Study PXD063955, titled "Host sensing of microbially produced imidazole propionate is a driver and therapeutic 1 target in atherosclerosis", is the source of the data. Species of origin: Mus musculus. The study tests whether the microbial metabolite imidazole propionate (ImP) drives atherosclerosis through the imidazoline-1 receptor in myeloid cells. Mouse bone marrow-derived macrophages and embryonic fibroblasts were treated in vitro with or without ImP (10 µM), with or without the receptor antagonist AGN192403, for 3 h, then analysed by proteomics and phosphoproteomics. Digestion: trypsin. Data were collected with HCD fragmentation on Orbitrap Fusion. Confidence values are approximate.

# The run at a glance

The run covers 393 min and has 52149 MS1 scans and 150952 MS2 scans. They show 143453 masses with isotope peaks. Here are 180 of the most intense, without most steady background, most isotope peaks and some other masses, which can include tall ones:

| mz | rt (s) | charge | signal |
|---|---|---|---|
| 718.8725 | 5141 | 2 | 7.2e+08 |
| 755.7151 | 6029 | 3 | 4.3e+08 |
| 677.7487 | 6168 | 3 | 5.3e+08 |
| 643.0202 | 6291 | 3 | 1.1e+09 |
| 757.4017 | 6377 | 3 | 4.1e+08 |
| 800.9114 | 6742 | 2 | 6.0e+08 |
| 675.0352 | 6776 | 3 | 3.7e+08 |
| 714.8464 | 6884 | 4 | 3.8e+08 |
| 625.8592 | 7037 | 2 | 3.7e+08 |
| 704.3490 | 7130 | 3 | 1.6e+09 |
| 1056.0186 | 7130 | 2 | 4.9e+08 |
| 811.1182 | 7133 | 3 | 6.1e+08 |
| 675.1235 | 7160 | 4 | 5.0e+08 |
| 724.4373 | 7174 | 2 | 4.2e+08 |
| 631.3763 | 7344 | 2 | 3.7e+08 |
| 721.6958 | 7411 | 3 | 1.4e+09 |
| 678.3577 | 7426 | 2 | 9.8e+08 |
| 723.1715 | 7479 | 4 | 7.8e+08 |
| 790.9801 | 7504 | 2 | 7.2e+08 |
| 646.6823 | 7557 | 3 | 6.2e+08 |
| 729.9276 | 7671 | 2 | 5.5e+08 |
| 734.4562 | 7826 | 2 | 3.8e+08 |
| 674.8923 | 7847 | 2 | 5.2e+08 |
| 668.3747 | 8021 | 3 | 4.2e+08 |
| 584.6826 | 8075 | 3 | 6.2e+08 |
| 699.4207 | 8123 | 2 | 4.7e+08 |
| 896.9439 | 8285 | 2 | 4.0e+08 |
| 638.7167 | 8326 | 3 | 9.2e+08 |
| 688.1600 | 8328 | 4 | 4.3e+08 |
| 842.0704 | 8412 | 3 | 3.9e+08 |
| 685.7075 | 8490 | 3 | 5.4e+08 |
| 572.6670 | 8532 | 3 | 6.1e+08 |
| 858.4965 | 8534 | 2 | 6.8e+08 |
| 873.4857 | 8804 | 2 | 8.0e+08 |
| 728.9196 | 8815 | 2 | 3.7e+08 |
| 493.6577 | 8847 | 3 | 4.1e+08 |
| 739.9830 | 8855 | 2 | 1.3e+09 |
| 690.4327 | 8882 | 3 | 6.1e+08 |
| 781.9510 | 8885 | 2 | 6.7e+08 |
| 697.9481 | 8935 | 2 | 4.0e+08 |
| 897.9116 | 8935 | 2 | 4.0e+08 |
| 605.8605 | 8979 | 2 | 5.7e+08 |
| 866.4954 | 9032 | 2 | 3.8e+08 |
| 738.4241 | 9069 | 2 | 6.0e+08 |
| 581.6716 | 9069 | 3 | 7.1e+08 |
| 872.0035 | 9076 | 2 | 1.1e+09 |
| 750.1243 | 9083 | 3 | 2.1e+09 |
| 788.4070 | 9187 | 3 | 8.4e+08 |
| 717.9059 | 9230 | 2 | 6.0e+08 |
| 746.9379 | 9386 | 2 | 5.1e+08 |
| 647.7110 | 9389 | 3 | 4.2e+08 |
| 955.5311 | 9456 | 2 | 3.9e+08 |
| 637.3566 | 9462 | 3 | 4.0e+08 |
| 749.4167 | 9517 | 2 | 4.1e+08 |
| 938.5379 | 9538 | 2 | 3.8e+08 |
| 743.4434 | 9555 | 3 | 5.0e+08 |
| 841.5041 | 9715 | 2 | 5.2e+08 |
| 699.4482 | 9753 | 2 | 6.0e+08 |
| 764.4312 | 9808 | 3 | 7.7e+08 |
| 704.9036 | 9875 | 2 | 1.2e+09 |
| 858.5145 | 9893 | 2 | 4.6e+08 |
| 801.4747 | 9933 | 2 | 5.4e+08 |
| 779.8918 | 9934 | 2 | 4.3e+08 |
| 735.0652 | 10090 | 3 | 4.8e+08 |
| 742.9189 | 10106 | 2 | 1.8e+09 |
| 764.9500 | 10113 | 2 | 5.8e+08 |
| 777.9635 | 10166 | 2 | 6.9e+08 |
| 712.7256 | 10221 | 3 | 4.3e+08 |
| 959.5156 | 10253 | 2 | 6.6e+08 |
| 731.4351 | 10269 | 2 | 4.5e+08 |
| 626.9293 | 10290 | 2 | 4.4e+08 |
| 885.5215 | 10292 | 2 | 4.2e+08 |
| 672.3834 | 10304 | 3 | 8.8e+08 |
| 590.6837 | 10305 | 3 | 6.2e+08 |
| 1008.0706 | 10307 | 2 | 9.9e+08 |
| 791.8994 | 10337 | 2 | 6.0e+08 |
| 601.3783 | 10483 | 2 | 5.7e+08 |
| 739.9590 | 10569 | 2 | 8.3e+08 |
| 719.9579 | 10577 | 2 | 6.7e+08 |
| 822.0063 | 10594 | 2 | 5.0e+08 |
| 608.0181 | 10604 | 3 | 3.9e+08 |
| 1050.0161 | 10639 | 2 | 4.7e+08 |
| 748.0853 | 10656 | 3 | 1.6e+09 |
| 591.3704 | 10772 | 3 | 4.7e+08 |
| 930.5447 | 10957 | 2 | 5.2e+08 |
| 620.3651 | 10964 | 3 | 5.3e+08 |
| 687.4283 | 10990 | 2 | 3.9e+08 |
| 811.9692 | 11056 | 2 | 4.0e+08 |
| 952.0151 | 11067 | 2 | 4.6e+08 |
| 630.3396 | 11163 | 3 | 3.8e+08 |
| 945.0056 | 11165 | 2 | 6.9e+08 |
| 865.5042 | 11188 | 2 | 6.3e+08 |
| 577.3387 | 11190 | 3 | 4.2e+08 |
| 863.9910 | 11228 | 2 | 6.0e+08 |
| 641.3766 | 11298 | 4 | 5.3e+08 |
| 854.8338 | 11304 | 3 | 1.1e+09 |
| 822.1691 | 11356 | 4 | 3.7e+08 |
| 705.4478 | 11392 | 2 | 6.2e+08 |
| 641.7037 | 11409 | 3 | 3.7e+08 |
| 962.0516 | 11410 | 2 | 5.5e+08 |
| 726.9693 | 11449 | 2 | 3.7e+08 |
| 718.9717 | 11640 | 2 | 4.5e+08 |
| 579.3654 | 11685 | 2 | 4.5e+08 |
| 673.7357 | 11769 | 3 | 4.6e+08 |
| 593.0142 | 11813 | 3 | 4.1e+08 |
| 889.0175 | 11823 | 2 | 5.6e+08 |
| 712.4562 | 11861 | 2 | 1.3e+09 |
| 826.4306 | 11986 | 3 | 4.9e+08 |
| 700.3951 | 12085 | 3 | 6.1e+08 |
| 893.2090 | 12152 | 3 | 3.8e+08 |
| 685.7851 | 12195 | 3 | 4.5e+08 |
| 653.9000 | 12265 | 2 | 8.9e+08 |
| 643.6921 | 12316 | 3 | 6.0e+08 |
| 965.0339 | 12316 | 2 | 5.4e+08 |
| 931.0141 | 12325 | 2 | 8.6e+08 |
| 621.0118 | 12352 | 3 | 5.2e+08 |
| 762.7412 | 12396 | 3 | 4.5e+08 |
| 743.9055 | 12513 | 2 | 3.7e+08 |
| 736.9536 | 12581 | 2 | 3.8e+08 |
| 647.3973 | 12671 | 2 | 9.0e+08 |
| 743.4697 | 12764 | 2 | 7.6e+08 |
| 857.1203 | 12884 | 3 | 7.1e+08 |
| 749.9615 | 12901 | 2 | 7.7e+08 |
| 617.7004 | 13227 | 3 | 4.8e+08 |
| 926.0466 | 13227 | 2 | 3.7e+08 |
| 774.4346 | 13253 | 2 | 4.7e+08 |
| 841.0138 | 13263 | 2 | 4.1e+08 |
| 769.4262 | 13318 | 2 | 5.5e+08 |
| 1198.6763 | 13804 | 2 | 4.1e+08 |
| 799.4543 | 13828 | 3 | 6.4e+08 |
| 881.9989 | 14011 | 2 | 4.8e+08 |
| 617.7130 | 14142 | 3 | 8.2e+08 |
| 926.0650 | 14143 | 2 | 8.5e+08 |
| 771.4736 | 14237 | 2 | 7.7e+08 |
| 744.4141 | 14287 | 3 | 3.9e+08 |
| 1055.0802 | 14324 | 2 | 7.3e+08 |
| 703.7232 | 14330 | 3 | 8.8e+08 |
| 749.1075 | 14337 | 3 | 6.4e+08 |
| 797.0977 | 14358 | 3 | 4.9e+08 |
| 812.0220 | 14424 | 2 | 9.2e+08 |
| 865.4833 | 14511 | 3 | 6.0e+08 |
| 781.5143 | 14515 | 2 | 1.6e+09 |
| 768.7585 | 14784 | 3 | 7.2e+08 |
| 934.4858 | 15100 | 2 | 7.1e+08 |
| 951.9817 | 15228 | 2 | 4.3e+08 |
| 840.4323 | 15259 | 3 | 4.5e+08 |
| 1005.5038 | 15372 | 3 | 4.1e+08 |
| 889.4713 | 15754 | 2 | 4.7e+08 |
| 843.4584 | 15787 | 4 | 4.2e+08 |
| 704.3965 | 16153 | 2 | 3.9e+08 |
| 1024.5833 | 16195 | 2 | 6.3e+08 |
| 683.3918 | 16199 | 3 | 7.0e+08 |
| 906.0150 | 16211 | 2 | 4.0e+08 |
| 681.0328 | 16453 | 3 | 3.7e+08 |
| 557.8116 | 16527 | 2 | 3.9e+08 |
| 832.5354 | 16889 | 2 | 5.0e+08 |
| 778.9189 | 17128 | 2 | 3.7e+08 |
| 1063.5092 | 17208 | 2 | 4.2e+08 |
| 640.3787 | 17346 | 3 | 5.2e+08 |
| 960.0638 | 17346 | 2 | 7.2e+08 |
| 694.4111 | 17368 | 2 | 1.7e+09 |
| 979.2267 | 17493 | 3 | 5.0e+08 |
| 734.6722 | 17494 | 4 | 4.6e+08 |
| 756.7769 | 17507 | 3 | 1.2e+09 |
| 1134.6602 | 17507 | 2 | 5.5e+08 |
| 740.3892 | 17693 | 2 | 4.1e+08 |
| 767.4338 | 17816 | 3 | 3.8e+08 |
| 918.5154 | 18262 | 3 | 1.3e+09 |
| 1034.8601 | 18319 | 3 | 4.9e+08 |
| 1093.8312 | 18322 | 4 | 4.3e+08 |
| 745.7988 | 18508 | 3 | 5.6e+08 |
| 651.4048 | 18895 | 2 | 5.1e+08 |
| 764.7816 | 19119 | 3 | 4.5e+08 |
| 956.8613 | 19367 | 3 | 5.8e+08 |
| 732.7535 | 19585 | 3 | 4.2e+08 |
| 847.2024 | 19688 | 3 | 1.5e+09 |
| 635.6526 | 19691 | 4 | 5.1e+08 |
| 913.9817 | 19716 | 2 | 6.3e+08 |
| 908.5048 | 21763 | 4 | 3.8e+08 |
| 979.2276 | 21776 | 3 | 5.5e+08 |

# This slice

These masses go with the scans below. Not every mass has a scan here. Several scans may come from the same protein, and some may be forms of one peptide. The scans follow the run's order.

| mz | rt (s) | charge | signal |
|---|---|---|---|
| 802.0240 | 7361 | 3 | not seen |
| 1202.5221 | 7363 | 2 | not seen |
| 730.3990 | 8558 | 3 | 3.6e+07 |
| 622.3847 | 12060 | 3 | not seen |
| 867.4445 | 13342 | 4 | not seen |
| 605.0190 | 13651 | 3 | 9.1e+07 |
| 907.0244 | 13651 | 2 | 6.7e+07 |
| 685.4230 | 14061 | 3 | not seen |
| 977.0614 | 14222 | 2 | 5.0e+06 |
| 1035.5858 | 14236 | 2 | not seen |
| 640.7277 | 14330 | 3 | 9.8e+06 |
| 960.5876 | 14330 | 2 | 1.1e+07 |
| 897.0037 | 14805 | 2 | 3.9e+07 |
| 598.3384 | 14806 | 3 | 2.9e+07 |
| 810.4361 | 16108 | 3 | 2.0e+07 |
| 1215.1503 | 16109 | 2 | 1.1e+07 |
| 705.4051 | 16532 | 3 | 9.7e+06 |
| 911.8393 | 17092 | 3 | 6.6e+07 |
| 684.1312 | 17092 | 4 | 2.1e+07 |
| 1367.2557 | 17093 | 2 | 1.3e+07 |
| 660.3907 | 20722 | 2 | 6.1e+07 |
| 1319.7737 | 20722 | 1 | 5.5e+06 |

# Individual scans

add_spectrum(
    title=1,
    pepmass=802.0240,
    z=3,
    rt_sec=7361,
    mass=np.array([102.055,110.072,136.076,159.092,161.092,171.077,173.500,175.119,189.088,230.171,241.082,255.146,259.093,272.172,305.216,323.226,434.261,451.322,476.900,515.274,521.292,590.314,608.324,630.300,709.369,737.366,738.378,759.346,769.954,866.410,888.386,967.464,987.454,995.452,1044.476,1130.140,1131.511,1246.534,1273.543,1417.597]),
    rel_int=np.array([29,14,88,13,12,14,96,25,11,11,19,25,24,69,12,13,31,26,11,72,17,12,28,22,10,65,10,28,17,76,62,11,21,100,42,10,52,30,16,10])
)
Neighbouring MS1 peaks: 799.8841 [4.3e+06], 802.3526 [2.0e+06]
Peptide call: [+304.2071]-ESSEEEYDSGVEEDGWPR
How sure: 90%
Alternative assignments: none found
Protein: ATP-dependent clpX-like chaperone, mitochondrial (Clpx, Q9JHS4)
Fragment annotation: 102.06 is immonium E, 136.08 is immonium Y, 159.09 is immonium W, 175.12 is y1, 241.08 is int(EE-H2O), 255.15 is y2-NH3, 259.09 is int(EE), 272.17 is y2, 305.22 is intact tag, 434.26 is b1, 515.27 is y4, 521.29 is b2, 590.31 is b3-H2O, 608.32 is b3, 630.30 is y5, 709.37 is a4, 737.37 is b4, 759.35 is y6, 866.41 is b5, 888.39 is y7, 987.45 is y8, 995.45 is b6, 1044.48 is y9, 1131.51 is y10, 1246.53 is y11, 1273.54 is b8, 1417.60 is b10

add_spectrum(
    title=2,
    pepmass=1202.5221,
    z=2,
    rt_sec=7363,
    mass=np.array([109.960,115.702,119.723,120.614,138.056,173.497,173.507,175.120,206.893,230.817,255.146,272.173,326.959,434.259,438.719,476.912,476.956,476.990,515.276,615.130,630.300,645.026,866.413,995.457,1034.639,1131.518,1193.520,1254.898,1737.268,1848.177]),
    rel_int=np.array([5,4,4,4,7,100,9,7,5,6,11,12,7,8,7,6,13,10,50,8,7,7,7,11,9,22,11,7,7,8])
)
Same neutral mass as scan 1, at another charge and at about the same time. The peaks in common include that scan's b1, b5, b6, y1, y2, y4, y5 and y10.
Peptide call: [+304.2071]-ESSEEEYDSGVEEDGWPR
How sure: 90%
Alternative assignments: none found
Protein: ATP-dependent clpX-like chaperone, mitochondrial (Clpx, Q9JHS4)
Fragment annotation: 175.12 is y1, 255.15 is y2-NH3, 272.17 is y2, 434.26 is b1, 515.28 is y4, 630.30 is y5, 866.41 is b5, 995.46 is b6, 1131.52 is y10, 1193.52 is precursor-H2O²⁺

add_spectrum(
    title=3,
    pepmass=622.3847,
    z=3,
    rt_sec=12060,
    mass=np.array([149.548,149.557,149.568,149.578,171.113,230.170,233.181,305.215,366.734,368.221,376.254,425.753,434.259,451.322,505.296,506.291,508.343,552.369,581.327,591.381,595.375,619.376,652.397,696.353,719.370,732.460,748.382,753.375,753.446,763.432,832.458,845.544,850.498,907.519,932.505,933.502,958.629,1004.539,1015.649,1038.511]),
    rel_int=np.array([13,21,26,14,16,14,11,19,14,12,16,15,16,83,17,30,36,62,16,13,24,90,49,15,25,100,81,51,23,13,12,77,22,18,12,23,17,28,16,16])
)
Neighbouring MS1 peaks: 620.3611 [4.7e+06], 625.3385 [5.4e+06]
Peptide call: [+304.2071]-SNILLLGPTGSGK[+304.2071]
How sure: 99%
Alternative assignments: none found
Protein: ATP-dependent clpX-like chaperone, mitochondrial (Clpx, Q9JHS4)
Fragment annotation: 171.11 is int(LG), 305.22 is intact tag, 368.22 is y5-H2O²⁺, 425.75 is y6²⁺, 451.32 is y1, 506.29 is b2, 508.34 is y2, 591.38 is a3, 595.38 is y3, 619.38 is b3, 652.40 is y4, 732.46 is b4, 753.45 is y5, 845.54 is b5, 850.50 is y6, 907.52 is y7, 958.63 is b6, 1015.65 is b7
Further peaks fit a co-eluting peptide: [+304.2071]-AEQDIATLEQSISR (3+, m/z 622.33): 505.30 is b2, 719.37 is y6, 748.38 is b4, 832.46 is y7, 932.51 is b6, 933.50 is y8, 1004.54 is y9

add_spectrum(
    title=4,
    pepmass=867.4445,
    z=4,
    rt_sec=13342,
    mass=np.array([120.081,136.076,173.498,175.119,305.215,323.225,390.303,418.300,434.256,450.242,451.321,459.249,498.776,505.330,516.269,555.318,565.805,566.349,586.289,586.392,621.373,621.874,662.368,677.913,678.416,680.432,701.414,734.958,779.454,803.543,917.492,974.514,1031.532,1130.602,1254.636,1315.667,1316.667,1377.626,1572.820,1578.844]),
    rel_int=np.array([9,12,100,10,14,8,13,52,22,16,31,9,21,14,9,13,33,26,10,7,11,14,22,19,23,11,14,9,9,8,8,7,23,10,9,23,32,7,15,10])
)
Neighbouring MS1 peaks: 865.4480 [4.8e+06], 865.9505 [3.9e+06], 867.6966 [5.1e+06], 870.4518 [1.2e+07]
Peptide call: [+304.2071]-LPADSENVLVTPSQDDQVEMSQNVDK[+304.2071]
How sure: 90%
Alternative assignments: none found
Protein: TP53-binding protein 1 (Tp53bp1, P70399)
Fragment annotation: 305.22 is intact tag, 390.30 is a1, 418.30 is b1, 451.32 is y1, 566.35 is y2, 586.39 is b3, 701.41 is b4, 779.45 is y4, 917.49 is b6, 1031.53 is b7, 1130.60 is b8, 1254.64 is y8

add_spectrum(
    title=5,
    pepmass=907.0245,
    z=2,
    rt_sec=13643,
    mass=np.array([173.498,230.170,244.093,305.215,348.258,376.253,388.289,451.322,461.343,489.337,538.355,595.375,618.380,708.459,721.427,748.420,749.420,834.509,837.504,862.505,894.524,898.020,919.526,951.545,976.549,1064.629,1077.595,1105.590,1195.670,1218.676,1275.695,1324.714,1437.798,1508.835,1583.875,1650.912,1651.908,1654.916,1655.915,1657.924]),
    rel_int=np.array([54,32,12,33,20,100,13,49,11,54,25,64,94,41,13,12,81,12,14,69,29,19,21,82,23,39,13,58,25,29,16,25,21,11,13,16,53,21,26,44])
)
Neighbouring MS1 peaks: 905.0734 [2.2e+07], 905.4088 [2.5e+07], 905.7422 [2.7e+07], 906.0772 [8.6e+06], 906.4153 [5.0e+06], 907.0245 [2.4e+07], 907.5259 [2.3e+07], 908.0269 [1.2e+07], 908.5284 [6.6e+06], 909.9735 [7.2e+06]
Peptide call: [+304.2071]-AIEMLGGELGSK[+304.2071]
How sure: 99%
Alternative assignments: none found
Protein: Fumarate hydratase, mitochondrial (Fh, P97807)
Fragment annotation: 244.09 is int(GGE), 305.22 is intact tag, 348.26 is a1, 376.25 is b1, 451.32 is y1, 461.34 is a2, 489.34 is b2, 538.36 is y2, 595.38 is y3, 618.38 is b3, 708.46 is y4, 721.43 is a4, 749.42 is b4, 834.51 is a5, 837.50 is y5, 862.51 is b5, 894.52 is y6, 898.02 is precursor-H2O²⁺, 919.53 is b6, 951.55 is y7, 976.55 is b7, 1064.63 is y8, 1077.60 is a8, 1105.59 is b8, 1195.67 is y9, 1218.68 is b9, 1275.70 is b10, 1324.71 is y10, 1437.80 is y11

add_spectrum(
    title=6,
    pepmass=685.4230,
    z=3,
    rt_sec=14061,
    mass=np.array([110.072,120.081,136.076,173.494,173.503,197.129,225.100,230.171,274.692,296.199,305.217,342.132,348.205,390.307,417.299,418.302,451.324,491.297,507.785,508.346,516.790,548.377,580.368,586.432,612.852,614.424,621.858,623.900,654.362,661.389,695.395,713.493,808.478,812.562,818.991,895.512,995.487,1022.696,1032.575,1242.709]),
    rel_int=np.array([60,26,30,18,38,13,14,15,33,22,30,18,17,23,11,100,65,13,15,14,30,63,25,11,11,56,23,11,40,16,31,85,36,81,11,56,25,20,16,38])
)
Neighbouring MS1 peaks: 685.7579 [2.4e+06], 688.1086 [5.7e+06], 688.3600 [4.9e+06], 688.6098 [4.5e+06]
Peptide call: [+304.2071]-LPVVVPLHSLDEK[+304.2071]
How sure: 99%
Alternative assignments: none found
Protein: ATP-dependent clpX-like chaperone, mitochondrial (Clpx, Q9JHS4)
Fragment annotation: 110.07 is immonium H, 197.13 is int(PV), 225.10 is int(HS), 296.20 is int(PVV), 305.22 is intact tag, 348.21 is int(PLH), 390.31 is a1, 418.30 is b1, 451.32 is y1, 507.79 is y6-H2O²⁺, 516.79 is y6²⁺, 580.37 is y2, 586.43 is a3, 612.85 is y8-H2O²⁺, 614.42 is b3, 621.86 is y8²⁺, 623.90 is b9²⁺, 695.40 is y3, 713.49 is b4, 808.48 is y4, 812.56 is b5, 818.99 is y12²⁺, 895.51 is y5, 1022.70 is b7, 1032.58 is y6, 1242.71 is y8

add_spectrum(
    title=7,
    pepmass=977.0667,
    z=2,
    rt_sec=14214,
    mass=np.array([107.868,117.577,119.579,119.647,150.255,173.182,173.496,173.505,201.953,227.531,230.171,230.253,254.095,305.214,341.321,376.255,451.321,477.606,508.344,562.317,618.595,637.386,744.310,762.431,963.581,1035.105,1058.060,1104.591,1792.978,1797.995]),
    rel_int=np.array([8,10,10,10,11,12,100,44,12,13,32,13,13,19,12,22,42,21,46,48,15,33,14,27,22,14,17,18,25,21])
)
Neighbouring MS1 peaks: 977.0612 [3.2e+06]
Peptide call: [+304.2071]-AADISLDNLVEGK[+304.2071]
How sure: 99%
Alternative assignments: none found
Protein: TP53-binding protein 1 (Tp53bp1, P70399)
Fragment annotation: 305.21 is intact tag, 376.26 is b1, 451.32 is y1, 508.34 is y2, 562.32 is b3, 637.39 is y3, 762.43 is b5, 963.58 is y6, 1104.59 is b8

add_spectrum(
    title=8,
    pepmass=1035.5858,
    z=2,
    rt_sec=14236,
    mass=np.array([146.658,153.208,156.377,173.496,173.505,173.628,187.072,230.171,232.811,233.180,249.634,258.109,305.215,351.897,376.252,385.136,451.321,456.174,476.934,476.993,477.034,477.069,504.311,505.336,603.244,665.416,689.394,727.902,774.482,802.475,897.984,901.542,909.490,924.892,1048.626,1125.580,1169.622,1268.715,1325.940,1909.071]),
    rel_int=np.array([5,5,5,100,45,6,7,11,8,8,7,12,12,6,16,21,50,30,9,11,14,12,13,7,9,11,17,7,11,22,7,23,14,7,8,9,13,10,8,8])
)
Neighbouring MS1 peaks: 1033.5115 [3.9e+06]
Peptide call: [+304.2071]-AQQGIVFLDEVDK[+304.2071]
How sure: 90%
Alternative assignments: none found
Protein: ATP-dependent clpX-like chaperone, mitochondrial (Clpx, Q9JHS4)
Fragment annotation: 305.22 is intact tag, 376.25 is b1, 451.32 is y1, 504.31 is b2, 665.42 is y3, 689.39 is b4, 774.48 is a5, 802.48 is b5, 901.54 is b6, 909.49 is y5, 1048.63 is b7, 1169.62 is y7, 1268.72 is y8

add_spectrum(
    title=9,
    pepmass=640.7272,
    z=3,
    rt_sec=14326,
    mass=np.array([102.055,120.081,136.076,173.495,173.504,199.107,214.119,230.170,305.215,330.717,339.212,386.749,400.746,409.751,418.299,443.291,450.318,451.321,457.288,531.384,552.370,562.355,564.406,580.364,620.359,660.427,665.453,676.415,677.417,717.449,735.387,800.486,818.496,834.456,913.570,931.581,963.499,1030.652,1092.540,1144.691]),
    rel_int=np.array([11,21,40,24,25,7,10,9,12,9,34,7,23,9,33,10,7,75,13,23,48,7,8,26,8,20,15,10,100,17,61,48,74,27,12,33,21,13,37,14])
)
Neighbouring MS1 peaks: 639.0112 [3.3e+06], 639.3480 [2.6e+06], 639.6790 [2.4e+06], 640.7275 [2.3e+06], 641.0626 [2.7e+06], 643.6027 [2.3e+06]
Peptide call: [+304.2071]-LLEGTIVNVPEK[+304.2071]
How sure: 99%
Alternative assignments: none found
Protein: ATP-dependent clpX-like chaperone, mitochondrial (Clpx, Q9JHS4)
Fragment annotation: 102.06 is immonium E, 214.12 is int(VN), 305.22 is intact tag, 339.21 is y3²⁺, 418.30 is b1, 451.32 is y1, 531.38 is b2, 562.36 is y2-H2O, 580.36 is y2, 660.43 is b3, 677.42 is y3, 717.45 is b4, 800.49 is b5-H2O, 818.50 is b5, 913.57 is b6-H2O, 931.58 is b6, 1030.65 is b7, 1144.69 is b8

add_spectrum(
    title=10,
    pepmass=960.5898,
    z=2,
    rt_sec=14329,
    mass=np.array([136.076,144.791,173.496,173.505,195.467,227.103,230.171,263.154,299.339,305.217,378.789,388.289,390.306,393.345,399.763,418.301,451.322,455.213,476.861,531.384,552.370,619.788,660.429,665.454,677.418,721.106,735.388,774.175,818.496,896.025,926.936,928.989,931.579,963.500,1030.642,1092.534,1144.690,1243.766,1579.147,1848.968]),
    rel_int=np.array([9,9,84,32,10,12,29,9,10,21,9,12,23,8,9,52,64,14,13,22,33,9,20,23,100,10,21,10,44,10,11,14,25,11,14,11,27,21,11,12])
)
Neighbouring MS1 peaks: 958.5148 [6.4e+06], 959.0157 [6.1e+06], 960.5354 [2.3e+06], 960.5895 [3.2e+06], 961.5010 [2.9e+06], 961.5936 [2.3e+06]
The same neutral mass as scan 9, at another charge and at about the same time. Recurring here: that scan's b2, b3, b5, b6, b7, b8, y1 and y3.
Peptide call: [+304.2071]-LLEGTIVNVPEK[+304.2071]
How sure: 99%
Alternative assignments: none found
Protein: ATP-dependent clpX-like chaperone, mitochondrial (Clpx, Q9JHS4)
Fragment annotation: 227.10 is int(PE), 305.22 is intact tag, 390.31 is a1, 418.30 is b1, 451.32 is y1, 531.38 is b2, 660.43 is b3, 677.42 is y3, 818.50 is b5, 931.58 is b6, 1030.64 is b7, 1144.69 is b8, 1243.77 is b9

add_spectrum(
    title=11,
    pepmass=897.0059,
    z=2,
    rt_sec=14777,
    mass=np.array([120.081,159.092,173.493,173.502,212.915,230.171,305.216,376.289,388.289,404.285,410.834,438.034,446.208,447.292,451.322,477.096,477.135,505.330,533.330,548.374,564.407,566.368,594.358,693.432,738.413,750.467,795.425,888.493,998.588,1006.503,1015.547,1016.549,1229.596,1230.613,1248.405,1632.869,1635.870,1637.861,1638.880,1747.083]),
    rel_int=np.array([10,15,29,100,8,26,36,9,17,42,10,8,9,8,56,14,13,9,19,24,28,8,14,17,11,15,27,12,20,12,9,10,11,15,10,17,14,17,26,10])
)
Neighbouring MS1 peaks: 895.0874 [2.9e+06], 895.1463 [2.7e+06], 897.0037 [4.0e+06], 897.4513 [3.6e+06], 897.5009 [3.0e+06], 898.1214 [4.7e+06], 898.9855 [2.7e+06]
Peptide call: [+304.2071]-VEFDTFGELK[+304.2071]
How sure: 99%
Alternative assignments: none found
Protein: Fumarate hydratase, mitochondrial (Fh, P97807)
Fragment annotation: 120.08 is immonium F, 305.22 is intact tag, 376.29 is a1, 404.29 is b1, 451.32 is y1, 505.33 is a2, 533.33 is b2, 564.41 is y2, 750.47 is y4, 795.43 is b4, 888.49 is precursor-NH3²⁺, 998.59 is y6, 1229.60 is b8

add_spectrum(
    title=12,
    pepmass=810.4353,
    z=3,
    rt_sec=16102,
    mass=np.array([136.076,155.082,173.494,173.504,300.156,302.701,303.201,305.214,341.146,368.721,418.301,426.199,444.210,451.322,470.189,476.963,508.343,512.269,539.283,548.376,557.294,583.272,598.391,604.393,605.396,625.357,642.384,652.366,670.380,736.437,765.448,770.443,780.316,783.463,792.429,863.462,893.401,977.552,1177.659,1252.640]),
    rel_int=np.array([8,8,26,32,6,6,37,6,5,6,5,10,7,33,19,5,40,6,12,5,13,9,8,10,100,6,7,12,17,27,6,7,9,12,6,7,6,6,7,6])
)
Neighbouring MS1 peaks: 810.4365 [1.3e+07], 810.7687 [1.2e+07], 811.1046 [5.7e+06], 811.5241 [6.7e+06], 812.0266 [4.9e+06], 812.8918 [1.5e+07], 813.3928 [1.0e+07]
Peptide call: SGLGELILPENEPGSSIMPGK[+304.2071]
How sure: 90%
Alternative assignments: none found
Protein: Fumarate hydratase, mitochondrial (Fh, P97807)
Fragment annotation: 155.08 is int(PG), 300.16 is int(LGE), 303.20 is y3²⁺, 305.21 is intact tag, 341.15 is int(PEN), 368.72 is y4²⁺, 426.20 is b5-H2O, 444.21 is b5, 451.32 is y1, 470.19 is int(PENE), 508.34 is y2, 539.28 is b6-H2O, 557.29 is b6, 605.40 is y3, 642.38 is a7, 652.37 is b7-H2O, 670.38 is b7, 736.44 is y4, 765.45 is b8-H2O, 783.46 is b8, 1177.66 is y9, 1252.64 is b12

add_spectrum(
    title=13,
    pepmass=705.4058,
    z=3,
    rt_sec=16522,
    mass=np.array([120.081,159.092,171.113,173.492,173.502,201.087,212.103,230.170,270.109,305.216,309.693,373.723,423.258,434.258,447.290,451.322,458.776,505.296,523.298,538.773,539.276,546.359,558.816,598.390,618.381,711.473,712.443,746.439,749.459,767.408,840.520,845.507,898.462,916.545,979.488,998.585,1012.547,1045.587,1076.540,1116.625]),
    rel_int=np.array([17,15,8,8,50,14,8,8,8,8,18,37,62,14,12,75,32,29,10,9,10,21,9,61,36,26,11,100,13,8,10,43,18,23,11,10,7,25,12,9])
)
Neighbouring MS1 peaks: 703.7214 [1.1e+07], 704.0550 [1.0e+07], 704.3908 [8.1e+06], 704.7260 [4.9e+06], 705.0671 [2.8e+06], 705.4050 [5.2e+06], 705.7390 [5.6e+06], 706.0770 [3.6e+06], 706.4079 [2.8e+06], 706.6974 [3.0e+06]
Peptide call: [+304.2071]-EALQVAEAGTELFK[+304.2071]
How sure: 99%
Alternative assignments: none found
Protein: U3 small nucleolar RNA-associated protein 6 homolog (Utp6, Q8VCY6)
Fragment annotation: 120.08 is immonium F, 171.11 is int(VA), 201.09 is int(AE), 305.22 is intact tag, 434.26 is b1, 451.32 is y1, 505.30 is b2, 598.39 is y2, 618.38 is b3, 711.47 is y3, 746.44 is b4, 840.52 is y4, 845.51 is b5, 916.55 is b6, 998.59 is y6, 1045.59 is b7, 1116.63 is b8

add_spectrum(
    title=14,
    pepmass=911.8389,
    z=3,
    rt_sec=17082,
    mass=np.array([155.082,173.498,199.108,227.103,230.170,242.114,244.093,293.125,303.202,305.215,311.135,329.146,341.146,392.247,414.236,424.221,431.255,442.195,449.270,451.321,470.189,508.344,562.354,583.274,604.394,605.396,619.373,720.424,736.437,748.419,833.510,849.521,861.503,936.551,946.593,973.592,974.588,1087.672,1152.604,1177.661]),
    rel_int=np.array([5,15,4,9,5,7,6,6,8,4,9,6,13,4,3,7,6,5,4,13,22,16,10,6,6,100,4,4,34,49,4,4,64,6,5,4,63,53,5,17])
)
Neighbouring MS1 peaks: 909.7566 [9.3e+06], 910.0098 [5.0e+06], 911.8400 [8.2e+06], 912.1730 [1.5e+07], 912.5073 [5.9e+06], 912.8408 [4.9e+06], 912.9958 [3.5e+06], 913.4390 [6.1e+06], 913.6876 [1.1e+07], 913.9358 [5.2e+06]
Against scan 12, this peptide measures about 304.21 Da heavier. The peaks in common include scan 12's y1, y2, y3, y3²⁺, y4 and y9. Moved by the same mass: scan 12's b5 to 748.42, b6 to 861.50, b7 to 974.59, b8 to 1087.67.
Peptide call: [+304.2071]-SGLGELILPENEPGSSIMPGK[+304.2071]
How sure: 99%
Alternative assignments: none found
Protein: Fumarate hydratase, mitochondrial (Fh, P97807)
Fragment annotation: 155.08 is int(PG), 199.11 is int(PE-CO), 227.10 is int(PE), 242.11 is int(PGS), 244.09 is int(EN), 303.20 is y3²⁺, 305.22 is intact tag, 329.15 is int(PGSS), 341.15 is int(PEN), 392.25 is b1, 431.26 is b2-H2O, 449.27 is b2, 451.32 is y1, 470.19 is int(PENE), 508.34 is y2, 562.35 is b3, 605.40 is y3, 619.37 is b4, 720.42 is a5, 736.44 is y4, 748.42 is b5, 833.51 is a6, 849.52 is y5, 861.50 is b6, 936.55 is y6, 946.59 is a7, 974.59 is b7, 1087.67 is b8, 1177.66 is y9

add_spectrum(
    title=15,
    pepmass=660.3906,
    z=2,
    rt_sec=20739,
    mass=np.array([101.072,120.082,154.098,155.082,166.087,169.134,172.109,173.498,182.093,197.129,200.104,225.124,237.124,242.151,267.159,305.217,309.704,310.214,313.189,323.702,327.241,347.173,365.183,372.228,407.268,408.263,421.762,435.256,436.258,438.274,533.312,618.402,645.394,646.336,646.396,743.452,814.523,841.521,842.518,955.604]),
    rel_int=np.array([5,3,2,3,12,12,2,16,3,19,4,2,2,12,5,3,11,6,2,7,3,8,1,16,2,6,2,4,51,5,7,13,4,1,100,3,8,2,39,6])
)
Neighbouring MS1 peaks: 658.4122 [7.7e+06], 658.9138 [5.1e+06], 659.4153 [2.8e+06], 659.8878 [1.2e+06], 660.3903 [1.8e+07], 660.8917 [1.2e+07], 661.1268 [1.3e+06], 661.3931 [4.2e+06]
Peptide call: [+304.2071]-MPIPVIQAF
How sure: 99%
Alternative assignments: none found
Protein: Fumarate hydratase, mitochondrial (Fh, P97807)
Fragment annotation: 101.07 is immonium Q, 120.08 is immonium F, 166.09 is y1, 169.13 is int(PV-CO), 172.11 is int(QA-CO), 197.13 is int(PV), 200.10 is int(QA), 237.12 is y2, 242.15 is int(IQ), 305.22 is intact tag, 310.21 is int(IPV), 313.19 is int(IQA), 347.17 is y3-H2O, 365.18 is y3, 407.27 is int(PIPV), 408.26 is a1, 436.26 is b1, 438.27 is int(PVIQ), 533.31 is b2, 618.40 is a3, 646.40 is b3, 743.45 is b4, 814.52 is a5, 842.52 is b5, 955.60 is b6

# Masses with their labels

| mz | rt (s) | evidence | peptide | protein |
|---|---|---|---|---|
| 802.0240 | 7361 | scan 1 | [+304.2071]-ESSEEEYDSGVEEDGWPR | Clpx |
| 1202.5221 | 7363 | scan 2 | [+304.2071]-ESSEEEYDSGVEEDGWPR | Clpx |
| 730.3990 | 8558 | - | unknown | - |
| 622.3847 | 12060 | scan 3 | [+304.2071]-SNILLLGPTGSGK[+304.2071] | Clpx |
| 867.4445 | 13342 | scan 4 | [+304.2071]-LPADSENVLVTPSQDDQVEMSQNVDK[+304.2071] | Tp53bp1 |
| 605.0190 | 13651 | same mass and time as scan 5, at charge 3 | [+304.2071]-AIEMLGGELGSK[+304.2071] | Fh |
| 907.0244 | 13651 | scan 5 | [+304.2071]-AIEMLGGELGSK[+304.2071] | Fh |
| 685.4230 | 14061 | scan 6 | [+304.2071]-LPVVVPLHSLDEK[+304.2071] | Clpx |
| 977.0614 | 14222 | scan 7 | [+304.2071]-AADISLDNLVEGK[+304.2071] | Tp53bp1 |
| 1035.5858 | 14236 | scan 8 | [+304.2071]-AQQGIVFLDEVDK[+304.2071] | Clpx |
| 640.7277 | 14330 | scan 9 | [+304.2071]-LLEGTIVNVPEK[+304.2071] | Clpx |
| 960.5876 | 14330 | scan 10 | [+304.2071]-LLEGTIVNVPEK[+304.2071] | Clpx |
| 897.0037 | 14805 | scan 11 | [+304.2071]-VEFDTFGELK[+304.2071] | Fh |
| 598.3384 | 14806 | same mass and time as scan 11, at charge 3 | [+304.2071]-VEFDTFGELK[+304.2071] | Fh |
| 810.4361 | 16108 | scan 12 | SGLGELILPENEPGSSIMPGK[+304.2071] | Fh |
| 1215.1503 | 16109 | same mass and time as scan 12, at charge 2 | SGLGELILPENEPGSSIMPGK[+304.2071] | Fh |
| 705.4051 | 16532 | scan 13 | [+304.2071]-EALQVAEAGTELFK[+304.2071] | Utp6 |
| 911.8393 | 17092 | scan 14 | [+304.2071]-SGLGELILPENEPGSSIMPGK[+304.2071] | Fh |
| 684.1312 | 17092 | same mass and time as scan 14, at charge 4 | [+304.2071]-SGLGELILPENEPGSSIMPGK[+304.2071] | Fh |
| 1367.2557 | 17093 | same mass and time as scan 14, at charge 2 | [+304.2071]-SGLGELILPENEPGSSIMPGK[+304.2071] | Fh |
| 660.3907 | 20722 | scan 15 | [+304.2071]-MPIPVIQAF | Fh |
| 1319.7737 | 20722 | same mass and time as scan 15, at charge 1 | [+304.2071]-MPIPVIQAF | Fh |

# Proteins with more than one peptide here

- Scans 1, 2, 3, 6, 8, 9 and 10: 5 peptides of ATP-dependent clpX-like chaperone, mitochondrial (Clpx, Q9JHS4). These scans cover residues 288-300, 351-363, 388-399, 501-513 and 610-627 of its 634 residues.
- Scans 4 and 7: 2 peptides of TP53-binding protein 1 (Tp53bp1, P70399). These scans cover residues 559-584 and 1611-1623 of its 1969 residues.
- Scans 5, 11, 12, 14 and 15: 4 peptides of Fumarate hydratase, mitochondrial (Fh, P97807). These scans cover residues 49-58, 85-93, 158-169 and 348-368 of its 507 residues.